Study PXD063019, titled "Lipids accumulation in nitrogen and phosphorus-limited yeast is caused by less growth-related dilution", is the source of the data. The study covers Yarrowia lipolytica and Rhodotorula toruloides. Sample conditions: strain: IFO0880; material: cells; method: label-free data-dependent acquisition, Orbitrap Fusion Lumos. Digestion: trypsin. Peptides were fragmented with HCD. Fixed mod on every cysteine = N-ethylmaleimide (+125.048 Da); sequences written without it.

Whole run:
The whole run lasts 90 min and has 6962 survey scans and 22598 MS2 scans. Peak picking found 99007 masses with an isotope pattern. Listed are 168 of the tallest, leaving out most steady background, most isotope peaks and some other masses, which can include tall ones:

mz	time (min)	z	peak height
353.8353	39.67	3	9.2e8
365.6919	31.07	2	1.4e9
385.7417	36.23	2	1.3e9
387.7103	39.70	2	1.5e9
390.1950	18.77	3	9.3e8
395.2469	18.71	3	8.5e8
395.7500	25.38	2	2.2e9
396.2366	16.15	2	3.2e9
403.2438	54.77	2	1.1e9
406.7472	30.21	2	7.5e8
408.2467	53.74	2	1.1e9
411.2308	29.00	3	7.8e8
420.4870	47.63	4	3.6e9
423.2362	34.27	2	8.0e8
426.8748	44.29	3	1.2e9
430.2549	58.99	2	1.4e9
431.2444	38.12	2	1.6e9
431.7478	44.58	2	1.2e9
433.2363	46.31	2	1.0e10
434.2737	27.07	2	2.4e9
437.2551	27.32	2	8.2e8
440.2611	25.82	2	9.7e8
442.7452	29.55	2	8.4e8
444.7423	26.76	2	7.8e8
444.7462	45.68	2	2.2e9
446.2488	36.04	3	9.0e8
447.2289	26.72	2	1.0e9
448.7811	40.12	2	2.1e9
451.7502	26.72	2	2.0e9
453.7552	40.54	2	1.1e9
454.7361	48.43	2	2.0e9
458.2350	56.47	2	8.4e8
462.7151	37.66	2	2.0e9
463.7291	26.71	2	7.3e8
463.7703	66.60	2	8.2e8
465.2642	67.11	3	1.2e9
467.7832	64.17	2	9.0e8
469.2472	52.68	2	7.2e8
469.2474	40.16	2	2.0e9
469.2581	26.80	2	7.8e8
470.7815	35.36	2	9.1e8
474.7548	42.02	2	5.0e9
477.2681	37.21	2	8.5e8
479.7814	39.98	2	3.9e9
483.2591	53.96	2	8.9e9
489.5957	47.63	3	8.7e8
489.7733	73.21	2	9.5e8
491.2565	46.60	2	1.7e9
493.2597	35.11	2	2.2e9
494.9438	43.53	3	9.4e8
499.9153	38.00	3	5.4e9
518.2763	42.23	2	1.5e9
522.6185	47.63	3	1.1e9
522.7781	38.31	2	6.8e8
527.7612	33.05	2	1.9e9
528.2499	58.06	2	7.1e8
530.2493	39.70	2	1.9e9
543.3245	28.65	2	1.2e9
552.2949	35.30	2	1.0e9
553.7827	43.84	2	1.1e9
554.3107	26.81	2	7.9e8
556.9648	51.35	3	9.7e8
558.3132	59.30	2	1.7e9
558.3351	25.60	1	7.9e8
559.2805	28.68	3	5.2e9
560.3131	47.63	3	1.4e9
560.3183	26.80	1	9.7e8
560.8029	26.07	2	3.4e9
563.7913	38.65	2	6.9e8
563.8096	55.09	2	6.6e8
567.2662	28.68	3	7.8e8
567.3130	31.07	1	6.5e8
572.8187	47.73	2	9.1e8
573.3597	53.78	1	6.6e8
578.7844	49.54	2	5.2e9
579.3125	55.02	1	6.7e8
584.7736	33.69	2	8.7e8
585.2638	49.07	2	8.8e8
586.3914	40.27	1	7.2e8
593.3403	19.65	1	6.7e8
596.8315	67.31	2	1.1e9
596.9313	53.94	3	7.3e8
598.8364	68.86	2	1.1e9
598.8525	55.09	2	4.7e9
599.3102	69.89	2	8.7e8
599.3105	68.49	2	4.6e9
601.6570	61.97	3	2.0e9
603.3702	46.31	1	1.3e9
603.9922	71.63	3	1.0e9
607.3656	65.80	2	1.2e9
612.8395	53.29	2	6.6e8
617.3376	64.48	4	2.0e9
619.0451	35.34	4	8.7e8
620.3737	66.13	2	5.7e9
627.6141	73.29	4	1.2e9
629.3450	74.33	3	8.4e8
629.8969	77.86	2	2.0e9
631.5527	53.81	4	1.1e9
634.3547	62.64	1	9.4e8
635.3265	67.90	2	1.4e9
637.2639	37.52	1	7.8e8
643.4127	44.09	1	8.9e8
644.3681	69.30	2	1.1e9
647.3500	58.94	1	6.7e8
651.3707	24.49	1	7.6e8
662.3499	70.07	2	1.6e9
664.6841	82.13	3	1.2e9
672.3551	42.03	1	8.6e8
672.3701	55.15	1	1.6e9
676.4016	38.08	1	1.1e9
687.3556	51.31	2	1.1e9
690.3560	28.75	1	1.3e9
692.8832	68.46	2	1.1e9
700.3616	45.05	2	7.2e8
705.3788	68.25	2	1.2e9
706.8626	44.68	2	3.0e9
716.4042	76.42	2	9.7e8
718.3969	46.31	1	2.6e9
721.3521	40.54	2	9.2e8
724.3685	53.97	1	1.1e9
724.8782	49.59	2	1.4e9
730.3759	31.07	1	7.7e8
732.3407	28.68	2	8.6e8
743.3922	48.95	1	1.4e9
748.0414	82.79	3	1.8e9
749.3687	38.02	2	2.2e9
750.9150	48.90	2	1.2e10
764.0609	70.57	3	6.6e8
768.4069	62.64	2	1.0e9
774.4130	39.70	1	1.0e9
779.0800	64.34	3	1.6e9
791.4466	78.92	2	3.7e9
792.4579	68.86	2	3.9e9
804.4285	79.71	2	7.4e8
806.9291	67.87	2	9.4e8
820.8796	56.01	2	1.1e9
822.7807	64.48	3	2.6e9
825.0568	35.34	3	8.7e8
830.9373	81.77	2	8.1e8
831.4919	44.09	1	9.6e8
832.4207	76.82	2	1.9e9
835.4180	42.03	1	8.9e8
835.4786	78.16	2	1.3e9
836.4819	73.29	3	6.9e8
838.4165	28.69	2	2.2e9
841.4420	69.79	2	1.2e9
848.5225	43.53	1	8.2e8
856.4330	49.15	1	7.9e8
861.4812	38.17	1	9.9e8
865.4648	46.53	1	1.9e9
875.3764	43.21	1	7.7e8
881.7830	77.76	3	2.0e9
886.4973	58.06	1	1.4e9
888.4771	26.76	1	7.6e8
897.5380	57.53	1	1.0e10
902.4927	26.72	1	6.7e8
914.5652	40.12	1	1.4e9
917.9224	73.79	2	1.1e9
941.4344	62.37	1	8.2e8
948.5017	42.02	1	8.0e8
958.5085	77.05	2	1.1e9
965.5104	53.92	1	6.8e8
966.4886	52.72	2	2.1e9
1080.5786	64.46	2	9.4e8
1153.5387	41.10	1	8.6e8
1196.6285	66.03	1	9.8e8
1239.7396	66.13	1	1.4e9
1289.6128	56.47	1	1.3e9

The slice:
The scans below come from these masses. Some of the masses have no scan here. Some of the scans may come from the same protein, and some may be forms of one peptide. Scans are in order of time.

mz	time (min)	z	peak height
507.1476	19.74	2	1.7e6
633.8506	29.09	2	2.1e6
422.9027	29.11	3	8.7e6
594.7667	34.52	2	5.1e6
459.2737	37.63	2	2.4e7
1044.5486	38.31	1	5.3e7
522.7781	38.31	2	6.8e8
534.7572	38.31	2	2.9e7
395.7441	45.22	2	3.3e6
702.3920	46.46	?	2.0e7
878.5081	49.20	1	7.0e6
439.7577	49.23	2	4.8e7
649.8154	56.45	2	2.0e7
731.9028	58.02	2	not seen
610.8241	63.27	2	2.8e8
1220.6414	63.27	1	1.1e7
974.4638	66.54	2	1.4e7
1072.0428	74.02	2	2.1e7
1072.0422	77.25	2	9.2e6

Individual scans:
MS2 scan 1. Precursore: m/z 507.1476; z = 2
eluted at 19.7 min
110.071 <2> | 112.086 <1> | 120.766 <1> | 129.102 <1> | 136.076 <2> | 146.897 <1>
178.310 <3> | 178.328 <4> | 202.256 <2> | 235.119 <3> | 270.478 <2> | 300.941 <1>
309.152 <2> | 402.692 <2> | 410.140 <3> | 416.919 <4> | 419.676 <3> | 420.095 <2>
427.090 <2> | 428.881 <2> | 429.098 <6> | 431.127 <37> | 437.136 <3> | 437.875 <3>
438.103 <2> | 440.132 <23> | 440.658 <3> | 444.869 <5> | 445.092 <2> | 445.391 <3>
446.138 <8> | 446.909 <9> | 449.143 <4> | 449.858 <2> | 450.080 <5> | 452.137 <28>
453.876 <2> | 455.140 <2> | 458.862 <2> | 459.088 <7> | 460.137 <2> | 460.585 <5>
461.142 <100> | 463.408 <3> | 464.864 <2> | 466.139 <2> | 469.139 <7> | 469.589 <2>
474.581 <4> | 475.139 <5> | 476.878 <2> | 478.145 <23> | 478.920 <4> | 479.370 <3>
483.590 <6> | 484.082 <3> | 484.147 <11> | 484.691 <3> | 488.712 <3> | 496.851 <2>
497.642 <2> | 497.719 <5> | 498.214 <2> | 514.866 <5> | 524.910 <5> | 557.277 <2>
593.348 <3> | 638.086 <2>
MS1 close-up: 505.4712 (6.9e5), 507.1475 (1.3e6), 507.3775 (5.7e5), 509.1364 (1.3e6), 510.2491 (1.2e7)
Fragment ions: none
Suggested sequence: unassigned

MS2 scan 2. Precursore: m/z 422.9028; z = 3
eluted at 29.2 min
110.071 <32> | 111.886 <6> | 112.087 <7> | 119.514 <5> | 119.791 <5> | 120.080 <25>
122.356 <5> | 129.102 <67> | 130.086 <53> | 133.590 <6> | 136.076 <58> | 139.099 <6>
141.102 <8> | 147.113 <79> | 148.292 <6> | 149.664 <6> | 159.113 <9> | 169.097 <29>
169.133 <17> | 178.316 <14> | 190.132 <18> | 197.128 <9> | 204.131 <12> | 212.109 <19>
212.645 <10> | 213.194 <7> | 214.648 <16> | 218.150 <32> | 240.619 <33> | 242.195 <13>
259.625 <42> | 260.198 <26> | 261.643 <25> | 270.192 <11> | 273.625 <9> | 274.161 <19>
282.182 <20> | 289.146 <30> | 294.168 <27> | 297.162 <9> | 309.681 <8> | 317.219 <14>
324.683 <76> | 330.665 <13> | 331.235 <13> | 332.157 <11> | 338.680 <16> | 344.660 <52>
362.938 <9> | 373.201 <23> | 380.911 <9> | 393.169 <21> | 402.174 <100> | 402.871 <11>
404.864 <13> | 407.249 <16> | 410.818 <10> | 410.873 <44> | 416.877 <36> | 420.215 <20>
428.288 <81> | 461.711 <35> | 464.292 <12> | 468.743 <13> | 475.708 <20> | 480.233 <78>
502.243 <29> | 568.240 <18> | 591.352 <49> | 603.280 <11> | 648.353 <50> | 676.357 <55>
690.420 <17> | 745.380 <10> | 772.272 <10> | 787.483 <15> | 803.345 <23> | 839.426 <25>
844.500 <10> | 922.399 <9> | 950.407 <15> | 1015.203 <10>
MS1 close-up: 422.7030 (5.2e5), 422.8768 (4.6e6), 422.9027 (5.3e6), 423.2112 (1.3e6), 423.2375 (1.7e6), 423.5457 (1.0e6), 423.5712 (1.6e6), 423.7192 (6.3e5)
Fragment ions: 147.113 -> y1; 260.198 -> y2; 331.235 -> y3; 428.288 -> y4; 214.648 -> y4²⁺; 591.352 -> y5; 690.420 -> y6; 787.483 -> y7; 844.500 -> y8; 294.168 -> b2; 212.109 -> b3²⁺; 480.233 -> b4; 240.619 -> b4²⁺; 289.146 -> b5²⁺; 676.357 -> b6; 338.680 -> b6²⁺; 839.426 -> b7; 420.215 -> b7²⁺; 468.743 -> b8²⁺; 129.102 -> y1-H2O; 130.086 -> y1-NH3; 282.182 -> int PAL; 110.071 -> imm. H; 112.087 -> imm. R-NH3; 136.076 -> imm. Y
Suggested sequence: RHEGPVYPALK (0.99)
Protein: GAF domain-containing protein (Rt10032_c01g0486, A0A511K7Z6)

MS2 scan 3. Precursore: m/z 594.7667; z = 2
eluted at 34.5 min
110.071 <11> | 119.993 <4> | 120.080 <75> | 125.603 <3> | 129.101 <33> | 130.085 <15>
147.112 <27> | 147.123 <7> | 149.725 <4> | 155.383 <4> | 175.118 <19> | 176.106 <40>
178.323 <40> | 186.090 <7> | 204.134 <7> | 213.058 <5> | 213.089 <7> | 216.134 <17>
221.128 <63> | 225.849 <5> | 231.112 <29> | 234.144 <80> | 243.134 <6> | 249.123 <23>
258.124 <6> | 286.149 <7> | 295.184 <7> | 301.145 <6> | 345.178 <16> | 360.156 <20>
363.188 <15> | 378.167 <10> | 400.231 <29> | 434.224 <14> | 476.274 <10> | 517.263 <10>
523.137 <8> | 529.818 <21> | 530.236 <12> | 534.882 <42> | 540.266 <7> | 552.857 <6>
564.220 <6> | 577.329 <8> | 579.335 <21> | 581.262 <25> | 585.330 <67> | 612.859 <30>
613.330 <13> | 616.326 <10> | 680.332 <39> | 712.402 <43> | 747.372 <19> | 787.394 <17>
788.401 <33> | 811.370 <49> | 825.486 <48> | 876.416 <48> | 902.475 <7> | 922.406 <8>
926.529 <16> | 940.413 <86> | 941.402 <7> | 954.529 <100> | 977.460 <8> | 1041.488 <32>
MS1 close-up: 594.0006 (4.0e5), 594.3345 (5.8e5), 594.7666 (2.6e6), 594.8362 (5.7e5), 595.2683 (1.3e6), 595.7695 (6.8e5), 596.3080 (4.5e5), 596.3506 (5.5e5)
Fragment ions: 147.112 -> y1; 204.134 -> y2; 434.224 -> y4; 581.262 -> y5; 680.332 -> y6; 811.370 -> y7; 940.413 -> y8; 249.123 -> b2; 378.167 -> b3; 129.101 -> y1-H2O; 130.085 -> y1-NH3; 517.263 -> y5-CH4SO; 747.372 -> y7-CH4SO; 876.416 -> y8-CH4SO; 922.406 -> y8-H2O; 977.460 -> y9-CH4SO; 231.112 -> b2-H2O; 360.156 -> b3-H2O; 221.128 -> a2; 120.080 -> imm. F
Suggested sequence: FTEMVM[+15.9949]TEGK (0.99)
Protein: Pyridoxal phosphate-dependent transferase (FGENESH: predicted gene_14.163, A0A0K3CPY3)

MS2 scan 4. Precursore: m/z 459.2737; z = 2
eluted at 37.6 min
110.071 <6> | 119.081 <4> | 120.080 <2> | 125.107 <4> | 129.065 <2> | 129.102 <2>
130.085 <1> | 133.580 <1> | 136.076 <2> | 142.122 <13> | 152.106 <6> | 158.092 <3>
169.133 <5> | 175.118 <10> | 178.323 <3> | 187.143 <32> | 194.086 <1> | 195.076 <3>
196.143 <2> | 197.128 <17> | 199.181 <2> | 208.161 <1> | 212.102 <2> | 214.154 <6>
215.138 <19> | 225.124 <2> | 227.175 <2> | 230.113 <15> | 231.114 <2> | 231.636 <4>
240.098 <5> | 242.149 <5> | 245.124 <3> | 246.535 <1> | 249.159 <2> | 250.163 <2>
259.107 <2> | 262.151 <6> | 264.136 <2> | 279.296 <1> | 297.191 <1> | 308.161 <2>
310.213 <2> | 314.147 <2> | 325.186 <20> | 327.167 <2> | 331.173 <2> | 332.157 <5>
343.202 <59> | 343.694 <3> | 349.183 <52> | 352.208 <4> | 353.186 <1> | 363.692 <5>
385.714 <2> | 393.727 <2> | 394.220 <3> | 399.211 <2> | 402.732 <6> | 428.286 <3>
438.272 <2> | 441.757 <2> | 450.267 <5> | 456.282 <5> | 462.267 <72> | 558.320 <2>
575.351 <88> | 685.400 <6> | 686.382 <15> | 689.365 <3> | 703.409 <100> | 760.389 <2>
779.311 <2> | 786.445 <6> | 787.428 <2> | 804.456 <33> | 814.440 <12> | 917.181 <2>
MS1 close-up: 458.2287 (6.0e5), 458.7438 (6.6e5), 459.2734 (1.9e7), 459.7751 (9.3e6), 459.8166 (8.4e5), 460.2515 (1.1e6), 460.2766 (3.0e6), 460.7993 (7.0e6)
Fragment ions: 175.118 -> y1; 262.151 -> y2; 349.183 -> y3; 462.267 -> y4; 231.636 -> y4²⁺; 575.351 -> y5; 703.409 -> y6; 352.208 -> y6²⁺; 804.456 -> y7; 402.732 -> y7²⁺; 215.138 -> b2; 456.282 -> b4; 158.092 -> y1-NH3; 245.124 -> y2-NH3; 331.173 -> y3-H2O; 332.157 -> y3-NH3; 558.320 -> y5-NH3; 685.400 -> y6-H2O; 686.382 -> y6-NH3; 343.694 -> y6-NH3²⁺; 786.445 -> y7-H2O; 787.428 -> y7-NH3; 393.727 -> y7-H2O²⁺; 394.220 -> y7-NH3²⁺; 197.128 -> b2-H2O; 325.186 -> b3-H2O; 438.272 -> b4-H2O; 187.143 -> a2; 428.286 -> a4; 450.267 -> precursor-H2O²⁺; 199.181 -> int LI-CO; 212.102 -> int TQ-H2O; 214.154 -> int QL-CO; 227.175 -> int LI; 230.113 -> int TQ; 242.149 -> int QL
Suggested sequence: LTQLISSR (0.99)
Protein: Conserved oligomeric Golgi complex subunit 4 (AAT19DRAFT_8954, A0A2T0AIQ0)

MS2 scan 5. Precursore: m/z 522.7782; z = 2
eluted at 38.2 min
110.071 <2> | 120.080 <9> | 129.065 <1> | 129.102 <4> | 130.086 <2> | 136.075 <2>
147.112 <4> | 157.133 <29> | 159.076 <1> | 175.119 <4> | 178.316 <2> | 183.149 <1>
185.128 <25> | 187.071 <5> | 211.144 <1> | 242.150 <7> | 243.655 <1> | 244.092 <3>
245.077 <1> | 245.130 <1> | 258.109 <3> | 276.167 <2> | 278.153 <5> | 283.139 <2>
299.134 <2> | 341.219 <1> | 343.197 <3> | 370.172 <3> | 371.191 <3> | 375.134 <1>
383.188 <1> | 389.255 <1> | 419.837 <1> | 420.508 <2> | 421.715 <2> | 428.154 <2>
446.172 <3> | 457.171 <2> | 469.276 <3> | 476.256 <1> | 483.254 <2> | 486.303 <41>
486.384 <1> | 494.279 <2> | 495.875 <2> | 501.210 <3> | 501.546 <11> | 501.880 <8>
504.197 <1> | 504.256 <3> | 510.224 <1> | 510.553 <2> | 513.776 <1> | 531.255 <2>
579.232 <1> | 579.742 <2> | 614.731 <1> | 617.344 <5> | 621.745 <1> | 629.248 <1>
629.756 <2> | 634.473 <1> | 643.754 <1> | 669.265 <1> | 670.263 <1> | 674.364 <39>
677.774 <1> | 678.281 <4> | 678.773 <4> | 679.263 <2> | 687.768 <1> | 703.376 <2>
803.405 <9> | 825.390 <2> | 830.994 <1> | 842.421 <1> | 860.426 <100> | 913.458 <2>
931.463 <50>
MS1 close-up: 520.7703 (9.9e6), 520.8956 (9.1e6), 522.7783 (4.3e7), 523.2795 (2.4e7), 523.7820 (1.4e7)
Fragment ions: 175.119 -> y1; 276.167 -> y2; 389.255 -> y3; 486.303 -> y4; 617.344 -> y5; 674.364 -> y6; 803.405 -> y7; 860.426 -> y8; 931.463 -> y9; 185.128 -> b2; 242.150 -> b3; 371.191 -> b4; 469.276 -> y4-NH3; 842.421 -> y8-H2O; 421.715 -> y8-H2O²⁺; 913.458 -> y9-H2O; 157.133 -> a2; 343.197 -> a4; 513.776 -> precursor-H2O²⁺; 129.065 -> int AG; 159.076 -> int GE-CO; 183.149 -> int PI-CO; 187.071 -> int GE; 211.144 -> int PI; 244.092 -> int GEG; 258.109 -> int AGE; 375.134 -> int GEGM
Suggested sequence: IAGEGMPITR (0.99)
Protein: BY PROTMAP: gi|472583907|gb|EMS21523.1| DnaJ family protein [Rhodosporidium toruloides NP11] gi|647400456|emb|CDR45934.1| RHTO0S11e06458g1_1 [Rhodosporidium toruloides] (FGENESH: predicted gene_16.93, A0A0K3CV79)

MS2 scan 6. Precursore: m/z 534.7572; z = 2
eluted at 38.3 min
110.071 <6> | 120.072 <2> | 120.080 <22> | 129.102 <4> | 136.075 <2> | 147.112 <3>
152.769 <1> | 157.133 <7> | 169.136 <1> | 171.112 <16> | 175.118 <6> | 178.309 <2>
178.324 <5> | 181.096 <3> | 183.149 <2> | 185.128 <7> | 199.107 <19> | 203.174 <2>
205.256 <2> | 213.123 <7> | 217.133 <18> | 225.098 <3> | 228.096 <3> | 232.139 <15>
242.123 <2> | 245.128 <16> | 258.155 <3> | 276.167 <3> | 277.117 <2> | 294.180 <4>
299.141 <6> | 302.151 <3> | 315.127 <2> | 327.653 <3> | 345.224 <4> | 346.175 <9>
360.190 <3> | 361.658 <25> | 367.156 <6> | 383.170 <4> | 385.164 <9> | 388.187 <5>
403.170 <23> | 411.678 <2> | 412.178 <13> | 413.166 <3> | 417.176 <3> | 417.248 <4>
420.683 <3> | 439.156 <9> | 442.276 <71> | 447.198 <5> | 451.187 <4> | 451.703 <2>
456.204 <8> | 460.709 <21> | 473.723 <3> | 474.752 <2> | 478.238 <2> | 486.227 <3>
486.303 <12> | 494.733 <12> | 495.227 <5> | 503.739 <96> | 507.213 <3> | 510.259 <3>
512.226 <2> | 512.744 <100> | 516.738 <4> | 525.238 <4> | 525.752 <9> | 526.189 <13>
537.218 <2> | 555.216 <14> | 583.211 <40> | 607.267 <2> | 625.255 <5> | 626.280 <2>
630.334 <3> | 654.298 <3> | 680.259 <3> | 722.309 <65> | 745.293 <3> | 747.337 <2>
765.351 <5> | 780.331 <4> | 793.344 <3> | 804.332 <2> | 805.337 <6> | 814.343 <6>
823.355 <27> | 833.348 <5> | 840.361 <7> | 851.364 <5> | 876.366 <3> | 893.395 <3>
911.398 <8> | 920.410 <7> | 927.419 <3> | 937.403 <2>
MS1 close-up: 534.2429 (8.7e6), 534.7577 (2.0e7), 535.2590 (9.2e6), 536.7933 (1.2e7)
Fragment ions: none
Suggested sequence: unknown

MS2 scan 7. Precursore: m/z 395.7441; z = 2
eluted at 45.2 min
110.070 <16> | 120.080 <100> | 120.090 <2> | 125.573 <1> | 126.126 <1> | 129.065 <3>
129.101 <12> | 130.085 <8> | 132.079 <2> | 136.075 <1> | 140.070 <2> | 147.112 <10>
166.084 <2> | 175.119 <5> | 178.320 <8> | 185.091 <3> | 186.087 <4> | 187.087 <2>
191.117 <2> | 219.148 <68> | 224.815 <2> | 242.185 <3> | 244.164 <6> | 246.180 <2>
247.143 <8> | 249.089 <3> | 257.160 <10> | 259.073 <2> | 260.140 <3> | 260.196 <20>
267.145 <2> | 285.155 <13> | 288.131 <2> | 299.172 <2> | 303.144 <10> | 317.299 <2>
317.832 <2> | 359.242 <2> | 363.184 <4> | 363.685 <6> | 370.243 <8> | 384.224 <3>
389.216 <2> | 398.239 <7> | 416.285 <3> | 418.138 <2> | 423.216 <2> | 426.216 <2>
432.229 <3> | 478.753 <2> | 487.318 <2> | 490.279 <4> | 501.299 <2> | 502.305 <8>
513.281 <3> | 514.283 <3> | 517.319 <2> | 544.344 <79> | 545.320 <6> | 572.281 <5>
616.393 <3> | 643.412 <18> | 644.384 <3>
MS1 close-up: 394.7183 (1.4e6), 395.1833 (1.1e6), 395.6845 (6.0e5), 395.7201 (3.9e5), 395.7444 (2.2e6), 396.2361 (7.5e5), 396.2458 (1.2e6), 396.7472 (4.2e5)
Fragment ions: 147.112 -> y1; 260.196 -> y2; 416.285 -> y4; 487.318 -> y5; 244.164 -> y5²⁺; 544.344 -> y6; 643.412 -> y7; 247.143 -> b2; 432.229 -> b5; 644.384 -> b7; 129.101 -> y1-H2O; 130.085 -> y1-NH3; 242.185 -> y2-H2O; 513.281 -> b6-H2O; 219.148 -> a2; 129.065 -> int GA; 186.087 -> int GAG; 285.155 -> int VGAG; 120.080 -> imm. F
Suggested sequence: FVGAGVLK (0.99)
Protein: Conserved oligomeric Golgi complex subunit 4 (AAT19DRAFT_8954, A0A2T0AIQ0)

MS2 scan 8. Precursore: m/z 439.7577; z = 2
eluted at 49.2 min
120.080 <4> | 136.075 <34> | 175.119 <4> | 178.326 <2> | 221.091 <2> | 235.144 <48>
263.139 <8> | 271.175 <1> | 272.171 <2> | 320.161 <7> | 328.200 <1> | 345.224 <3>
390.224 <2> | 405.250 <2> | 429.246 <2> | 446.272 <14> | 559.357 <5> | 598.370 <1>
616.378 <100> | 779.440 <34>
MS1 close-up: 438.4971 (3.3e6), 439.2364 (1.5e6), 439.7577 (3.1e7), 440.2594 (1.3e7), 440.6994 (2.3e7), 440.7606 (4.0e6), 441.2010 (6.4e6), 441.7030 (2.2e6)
Fragment ions: 175.119 -> y1; 345.224 -> y3; 446.272 -> y4; 559.357 -> y5; 616.378 -> y6; 779.440 -> y7; 390.224 -> y7²⁺; 263.139 -> b2; 320.161 -> b3; 271.175 -> y2-NH3; 328.200 -> y3-NH3; 429.246 -> y4-NH3; 598.370 -> y6-H2O; 235.144 -> a2; 221.091 -> int YG; 136.075 -> imm. Y
Suggested sequence: VYGLTGLR (0.99)
Protein: GMC oxidoreductase (FGENESH: predicted gene_17.90, A0A0K3CVN5)

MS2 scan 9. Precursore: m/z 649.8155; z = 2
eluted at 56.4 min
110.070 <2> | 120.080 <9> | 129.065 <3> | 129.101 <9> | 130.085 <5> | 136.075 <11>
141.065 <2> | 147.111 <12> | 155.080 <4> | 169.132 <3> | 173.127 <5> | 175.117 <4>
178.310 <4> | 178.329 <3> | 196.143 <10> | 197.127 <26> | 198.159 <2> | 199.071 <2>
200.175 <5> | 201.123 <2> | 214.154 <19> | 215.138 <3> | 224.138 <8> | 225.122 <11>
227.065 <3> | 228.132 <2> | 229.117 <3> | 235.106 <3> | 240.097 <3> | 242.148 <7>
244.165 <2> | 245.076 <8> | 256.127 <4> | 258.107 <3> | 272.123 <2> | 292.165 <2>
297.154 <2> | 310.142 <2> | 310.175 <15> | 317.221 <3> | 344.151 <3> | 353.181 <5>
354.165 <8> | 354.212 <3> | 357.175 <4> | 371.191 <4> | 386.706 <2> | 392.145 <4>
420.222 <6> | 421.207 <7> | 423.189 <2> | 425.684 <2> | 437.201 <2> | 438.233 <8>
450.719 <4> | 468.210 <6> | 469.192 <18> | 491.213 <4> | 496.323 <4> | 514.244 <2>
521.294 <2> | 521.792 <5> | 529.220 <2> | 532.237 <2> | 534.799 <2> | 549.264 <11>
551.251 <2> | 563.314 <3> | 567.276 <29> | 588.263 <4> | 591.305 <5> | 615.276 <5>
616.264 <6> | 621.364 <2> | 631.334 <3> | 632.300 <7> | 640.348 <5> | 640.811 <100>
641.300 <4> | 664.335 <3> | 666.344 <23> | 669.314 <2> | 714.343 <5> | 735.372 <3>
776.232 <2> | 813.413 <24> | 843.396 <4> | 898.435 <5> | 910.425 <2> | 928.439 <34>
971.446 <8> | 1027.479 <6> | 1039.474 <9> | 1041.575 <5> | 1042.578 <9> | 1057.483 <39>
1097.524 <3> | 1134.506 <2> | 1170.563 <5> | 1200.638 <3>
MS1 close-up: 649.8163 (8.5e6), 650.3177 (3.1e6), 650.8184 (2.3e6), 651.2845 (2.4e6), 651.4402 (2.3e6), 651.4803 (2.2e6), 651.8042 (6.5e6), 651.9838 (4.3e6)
Fragment ions: 147.111 -> y1; 310.175 -> y2; 438.233 -> y3; 567.276 -> y4; 666.344 -> y5; 813.413 -> y6; 928.439 -> y7; 1057.483 -> y8; 1170.563 -> y9; 242.148 -> b2; 371.191 -> b3; 129.101 -> y1-H2O; 130.085 -> y1-NH3; 292.165 -> y2-H2O; 420.222 -> y3-H2O; 421.207 -> y3-NH3; 549.264 -> y4-H2O; 910.425 -> y7-H2O; 1039.474 -> y8-H2O; 224.138 -> b2-H2O; 225.122 -> b2-NH3; 353.181 -> b3-H2O; 354.165 -> b3-NH3; 468.210 -> b4-H2O; 469.192 -> b4-NH3; 615.276 -> b5-H2O; 616.264 -> b5-NH3; 714.343 -> b6-H2O; 843.396 -> b7-H2O; 971.446 -> b8-H2O; 1134.506 -> b9-H2O; 214.154 -> a2; 640.811 -> precursor-H2O²⁺; 641.300 -> precursor-NH3²⁺; 201.123 -> int VE-CO; 227.065 -> int ED-H2O; 229.117 -> int VE; 240.097 -> int EQ-H2O; 245.076 -> int ED; 258.107 -> int EQ; 357.175 -> int VEQ; 392.145 -> int EDF; 491.213 -> int EDFV; 120.080 -> imm. F; 136.075 -> imm. Y
Suggested sequence: QLEDFVEQYK (0.99)
Protein: ATP-dependent RNA helicase (FGENESH: predicted gene_10.327, A0A0K3CIY5)

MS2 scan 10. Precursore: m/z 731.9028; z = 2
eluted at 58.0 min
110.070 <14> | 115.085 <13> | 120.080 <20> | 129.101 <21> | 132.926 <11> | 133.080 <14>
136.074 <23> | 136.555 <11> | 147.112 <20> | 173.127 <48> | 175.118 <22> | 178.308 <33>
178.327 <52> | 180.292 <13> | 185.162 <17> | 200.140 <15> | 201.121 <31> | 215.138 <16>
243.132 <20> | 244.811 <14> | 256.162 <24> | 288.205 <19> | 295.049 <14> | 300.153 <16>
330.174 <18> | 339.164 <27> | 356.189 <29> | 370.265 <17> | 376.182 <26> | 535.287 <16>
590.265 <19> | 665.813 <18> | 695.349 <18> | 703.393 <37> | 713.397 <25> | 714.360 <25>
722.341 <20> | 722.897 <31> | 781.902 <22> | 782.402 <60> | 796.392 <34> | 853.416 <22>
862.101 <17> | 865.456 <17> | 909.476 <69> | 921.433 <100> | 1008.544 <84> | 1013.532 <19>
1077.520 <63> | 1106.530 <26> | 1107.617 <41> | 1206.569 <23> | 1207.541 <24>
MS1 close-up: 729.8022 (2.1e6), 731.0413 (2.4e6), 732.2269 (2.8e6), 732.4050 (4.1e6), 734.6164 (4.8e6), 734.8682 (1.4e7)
Fragment ions: 175.118 -> y1; 695.349 -> y6; 796.392 -> y7; 909.476 -> y8; 1008.544 -> y9; 1107.617 -> y10; 356.189 -> b3; 330.174 -> y3-NH3; 339.164 -> b3-NH3; 722.897 -> precursor-H2O²⁺; 136.074 -> imm. Y
Suggested sequence: QNLVVLTGYQATR (0.99)
Protein: GMC oxidoreductase (FGENESH: predicted gene_17.90, A0A0K3CVN5)

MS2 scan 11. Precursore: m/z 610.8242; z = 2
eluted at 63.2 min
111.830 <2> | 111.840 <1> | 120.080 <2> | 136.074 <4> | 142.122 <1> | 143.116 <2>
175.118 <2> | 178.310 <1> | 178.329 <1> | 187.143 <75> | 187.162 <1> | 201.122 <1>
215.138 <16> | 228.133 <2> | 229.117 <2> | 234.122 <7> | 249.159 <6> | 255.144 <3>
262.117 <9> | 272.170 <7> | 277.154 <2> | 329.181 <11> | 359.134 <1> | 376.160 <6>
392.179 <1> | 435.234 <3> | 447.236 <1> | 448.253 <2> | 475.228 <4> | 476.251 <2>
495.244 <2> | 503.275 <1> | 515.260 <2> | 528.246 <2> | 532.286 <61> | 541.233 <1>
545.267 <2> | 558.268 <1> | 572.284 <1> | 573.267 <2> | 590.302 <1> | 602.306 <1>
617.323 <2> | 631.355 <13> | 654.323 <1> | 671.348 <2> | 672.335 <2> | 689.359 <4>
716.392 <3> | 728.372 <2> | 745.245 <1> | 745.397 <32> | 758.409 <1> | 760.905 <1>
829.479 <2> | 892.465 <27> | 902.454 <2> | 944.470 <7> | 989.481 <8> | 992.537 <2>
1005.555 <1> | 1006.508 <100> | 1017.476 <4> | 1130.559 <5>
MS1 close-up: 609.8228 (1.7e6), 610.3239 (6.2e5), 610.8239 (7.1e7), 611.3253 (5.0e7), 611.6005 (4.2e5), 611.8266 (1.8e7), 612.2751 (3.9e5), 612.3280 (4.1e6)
Fragment ions: 175.118 -> y1; 272.170 -> y2; 435.234 -> y3; 532.286 -> y4; 631.355 -> y5; 745.397 -> y6; 892.465 -> y7; 1006.508 -> y8; 215.138 -> b2; 329.181 -> b3; 476.251 -> b4; 689.359 -> b6; 255.144 -> y2-NH3; 515.260 -> y4-NH3; 728.372 -> y6-NH3; 989.481 -> y8-NH3; 495.244 -> y8-NH3²⁺; 572.284 -> b5-H2O; 573.267 -> b5-NH3; 671.348 -> b6-H2O; 672.335 -> b6-NH3; 187.143 -> a2; 448.253 -> a4; 602.306 -> precursor-NH3²⁺; 228.133 -> int IN; 234.122 -> int NF-CO; 262.117 -> int NF; 376.160 -> int NFN; 475.228 -> int NFNV; 120.080 -> imm. F; 136.074 -> imm. Y
Suggested sequence: TINFNVPYPR (0.99)
Protein: BY PROTMAP: gi|472583907|gb|EMS21523.1| DnaJ family protein [Rhodosporidium toruloides NP11] gi|647400456|emb|CDR45934.1| RHTO0S11e06458g1_1 [Rhodosporidium toruloides] (FGENESH: predicted gene_16.93, A0A0K3CV79)

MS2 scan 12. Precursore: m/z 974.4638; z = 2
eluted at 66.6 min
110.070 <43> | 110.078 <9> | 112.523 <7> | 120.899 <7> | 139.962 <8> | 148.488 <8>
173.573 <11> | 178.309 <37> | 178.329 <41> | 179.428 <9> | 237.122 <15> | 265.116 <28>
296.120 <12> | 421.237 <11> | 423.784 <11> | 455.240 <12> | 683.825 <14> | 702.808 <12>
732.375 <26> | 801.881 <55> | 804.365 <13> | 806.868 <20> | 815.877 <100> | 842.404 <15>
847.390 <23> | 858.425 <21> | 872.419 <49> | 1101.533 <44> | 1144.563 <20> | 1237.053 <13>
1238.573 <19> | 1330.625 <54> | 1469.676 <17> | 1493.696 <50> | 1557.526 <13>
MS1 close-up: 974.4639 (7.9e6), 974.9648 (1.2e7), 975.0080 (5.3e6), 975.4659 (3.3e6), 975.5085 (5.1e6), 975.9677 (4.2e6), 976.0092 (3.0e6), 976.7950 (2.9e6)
Fragment ions: none
Suggested sequence: none found

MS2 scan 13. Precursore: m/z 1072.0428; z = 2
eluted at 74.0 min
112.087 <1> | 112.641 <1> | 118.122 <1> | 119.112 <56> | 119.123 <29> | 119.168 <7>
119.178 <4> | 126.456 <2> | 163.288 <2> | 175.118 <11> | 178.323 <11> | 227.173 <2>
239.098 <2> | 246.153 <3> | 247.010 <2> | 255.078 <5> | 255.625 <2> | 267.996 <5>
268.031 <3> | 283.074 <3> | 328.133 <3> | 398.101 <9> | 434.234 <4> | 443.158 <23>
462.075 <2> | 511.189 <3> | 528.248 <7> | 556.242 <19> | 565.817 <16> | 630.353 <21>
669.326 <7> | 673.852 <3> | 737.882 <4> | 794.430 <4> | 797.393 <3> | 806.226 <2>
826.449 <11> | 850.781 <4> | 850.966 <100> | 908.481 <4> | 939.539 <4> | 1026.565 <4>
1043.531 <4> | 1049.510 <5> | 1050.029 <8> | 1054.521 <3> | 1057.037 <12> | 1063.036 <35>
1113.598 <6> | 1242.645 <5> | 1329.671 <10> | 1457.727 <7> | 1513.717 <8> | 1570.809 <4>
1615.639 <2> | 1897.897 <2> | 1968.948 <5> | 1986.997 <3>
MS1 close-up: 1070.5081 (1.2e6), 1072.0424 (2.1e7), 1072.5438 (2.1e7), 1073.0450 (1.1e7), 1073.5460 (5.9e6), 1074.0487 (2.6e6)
Fragment ions: 175.118 -> y1; 246.153 -> y2; 434.234 -> y4; 630.353 -> y6; 565.817 -> y11²⁺; 673.852 -> y13²⁺; 737.882 -> y14²⁺; 794.430 -> y15²⁺; 850.966 -> y16²⁺; 908.481 -> y17²⁺; 328.133 -> b2; 443.158 -> b3; 556.242 -> b4; 669.326 -> b5; 797.393 -> b6; 1513.717 -> b13; 1897.897 -> b17; 1968.948 -> b18; 826.449 -> y8-NH3; 939.539 -> y9-NH3; 1026.565 -> y10-NH3; 1113.598 -> y11-NH3; 1242.645 -> y12-NH3; 1329.671 -> y13-NH3; 1457.727 -> y14-NH3; 1570.809 -> y15-NH3; 528.248 -> a4; 1063.036 -> precursor-H2O²⁺; 227.173 -> int LL; 112.087 -> imm. R-NH3
Suggested sequence: CVDLLQSESSIGRPVSTAR (0.99)
Protein: ATP-dependent RNA helicase (FGENESH: predicted gene_10.327, A0A0K3CIY5)

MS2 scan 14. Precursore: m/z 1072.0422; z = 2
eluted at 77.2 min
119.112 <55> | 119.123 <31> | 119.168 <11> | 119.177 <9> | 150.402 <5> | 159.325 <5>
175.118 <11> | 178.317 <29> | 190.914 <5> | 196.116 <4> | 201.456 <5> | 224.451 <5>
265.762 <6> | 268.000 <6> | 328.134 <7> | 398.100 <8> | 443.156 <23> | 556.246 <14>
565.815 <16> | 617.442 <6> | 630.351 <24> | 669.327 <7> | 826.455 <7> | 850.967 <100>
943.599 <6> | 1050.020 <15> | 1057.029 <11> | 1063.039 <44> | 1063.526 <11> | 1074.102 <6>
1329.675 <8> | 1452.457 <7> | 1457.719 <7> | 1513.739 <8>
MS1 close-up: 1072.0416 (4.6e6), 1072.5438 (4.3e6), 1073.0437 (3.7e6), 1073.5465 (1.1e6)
The same precursor as scan 13, but 3 min later. Recurring here: scan 13's b3, b4, b5, b13, y1, y6, y11²⁺ and y16²⁺.
Fragment ions: 175.118 -> y1; 630.351 -> y6; 565.815 -> y11²⁺; 850.967 -> y16²⁺; 328.134 -> b2; 443.156 -> b3; 556.246 -> b4; 669.327 -> b5; 1513.739 -> b13; 826.455 -> y8-NH3; 1329.675 -> y13-NH3; 1457.719 -> y14-NH3; 1063.039 -> precursor-H2O²⁺; 1063.526 -> precursor-NH3²⁺
Suggested sequence: CVDLLQSESSIGRPVSTAR (0.90)
Protein: ATP-dependent RNA helicase (FGENESH: predicted gene_10.327, A0A0K3CIY5)

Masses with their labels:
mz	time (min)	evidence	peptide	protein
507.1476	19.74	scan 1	unknown	-
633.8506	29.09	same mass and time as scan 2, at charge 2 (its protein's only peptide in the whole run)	RHEGPVYPALK	GAF domain-containing protein (A0A511K7Z6) (rests on one peptide)
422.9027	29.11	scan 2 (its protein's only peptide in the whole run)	RHEGPVYPALK	GAF domain-containing protein (A0A511K7Z6) (rests on one peptide)
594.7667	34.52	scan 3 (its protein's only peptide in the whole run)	FTEMVM[+15.9949]TEGK	Pyridoxal phosphate-dependent transferase (A0A0K3CPY3) (rests on one peptide)
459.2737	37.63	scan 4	LTQLISSR	Conserved oligomeric Golgi complex subunit 4 (A0A2T0AIQ0)
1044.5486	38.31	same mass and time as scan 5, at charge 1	IAGEGMPITR	BY PROTMAP: gi|472583907|gb|EMS21523.1| DnaJ family protein [Rhodosporidium toruloides NP11] gi|647400456|emb|CDR45934.1| RHTO0S11e06458g1_1 [Rhodosporidium toruloides] (A0A0K3CV79)
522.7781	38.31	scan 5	IAGEGMPITR	BY PROTMAP: gi|472583907|gb|EMS21523.1| DnaJ family protein [Rhodosporidium toruloides NP11] gi|647400456|emb|CDR45934.1| RHTO0S11e06458g1_1 [Rhodosporidium toruloides] (A0A0K3CV79)
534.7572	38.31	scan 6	unknown	-
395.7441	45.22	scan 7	FVGAGVLK	Conserved oligomeric Golgi complex subunit 4 (A0A2T0AIQ0)
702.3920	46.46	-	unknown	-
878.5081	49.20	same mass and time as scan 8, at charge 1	VYGLTGLR	GMC oxidoreductase (A0A0K3CVN5)
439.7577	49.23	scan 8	VYGLTGLR	GMC oxidoreductase (A0A0K3CVN5)
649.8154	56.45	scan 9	QLEDFVEQYK	ATP-dependent RNA helicase (A0A0K3CIY5)
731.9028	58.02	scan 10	QNLVVLTGYQATR	GMC oxidoreductase (A0A0K3CVN5)
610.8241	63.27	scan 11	TINFNVPYPR	BY PROTMAP: gi|472583907|gb|EMS21523.1| DnaJ family protein [Rhodosporidium toruloides NP11] gi|647400456|emb|CDR45934.1| RHTO0S11e06458g1_1 [Rhodosporidium toruloides] (A0A0K3CV79)
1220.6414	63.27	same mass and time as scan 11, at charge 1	TINFNVPYPR	BY PROTMAP: gi|472583907|gb|EMS21523.1| DnaJ family protein [Rhodosporidium toruloides NP11] gi|647400456|emb|CDR45934.1| RHTO0S11e06458g1_1 [Rhodosporidium toruloides] (A0A0K3CV79)
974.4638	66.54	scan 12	unknown	-
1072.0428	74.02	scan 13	CVDLLQSESSIGRPVSTAR	ATP-dependent RNA helicase (A0A0K3CIY5)
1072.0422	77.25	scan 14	CVDLLQSESSIGRPVSTAR	ATP-dependent RNA helicase (A0A0K3CIY5)

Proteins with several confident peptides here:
- Scans 4 and 7: 2 peptides of Conserved oligomeric Golgi complex subunit 4 (AAT19DRAFT_8954, A0A2T0AIQ0). These scans cover residues 49-56 and 323-330 of its 807 residues.
- Scans 5 and 11: 2 peptides of BY PROTMAP: gi|472583907|gb|EMS21523.1| DnaJ family protein [Rhodosporidium toruloides NP11] gi|647400456|emb|CDR45934.1| RHTO0S11e06458g1_1 [Rhodosporidium toruloides] (FGENESH: predicted gene_16.93, A0A0K3CV79). These scans cover residues 325-334 and 348-357 of its 392 residues.
- Scans 8 and 10: 2 peptides of GMC oxidoreductase (FGENESH: predicted gene_17.90, A0A0K3CVN5). These scans cover residues 276-288 and 605-612 of its 715 residues.
- Scans 9, 13 and 14: 2 peptides of ATP-dependent RNA helicase (FGENESH: predicted gene_10.327, A0A0K3CIY5). These scans cover residues 168-177 and 263-281 of its 756 residues.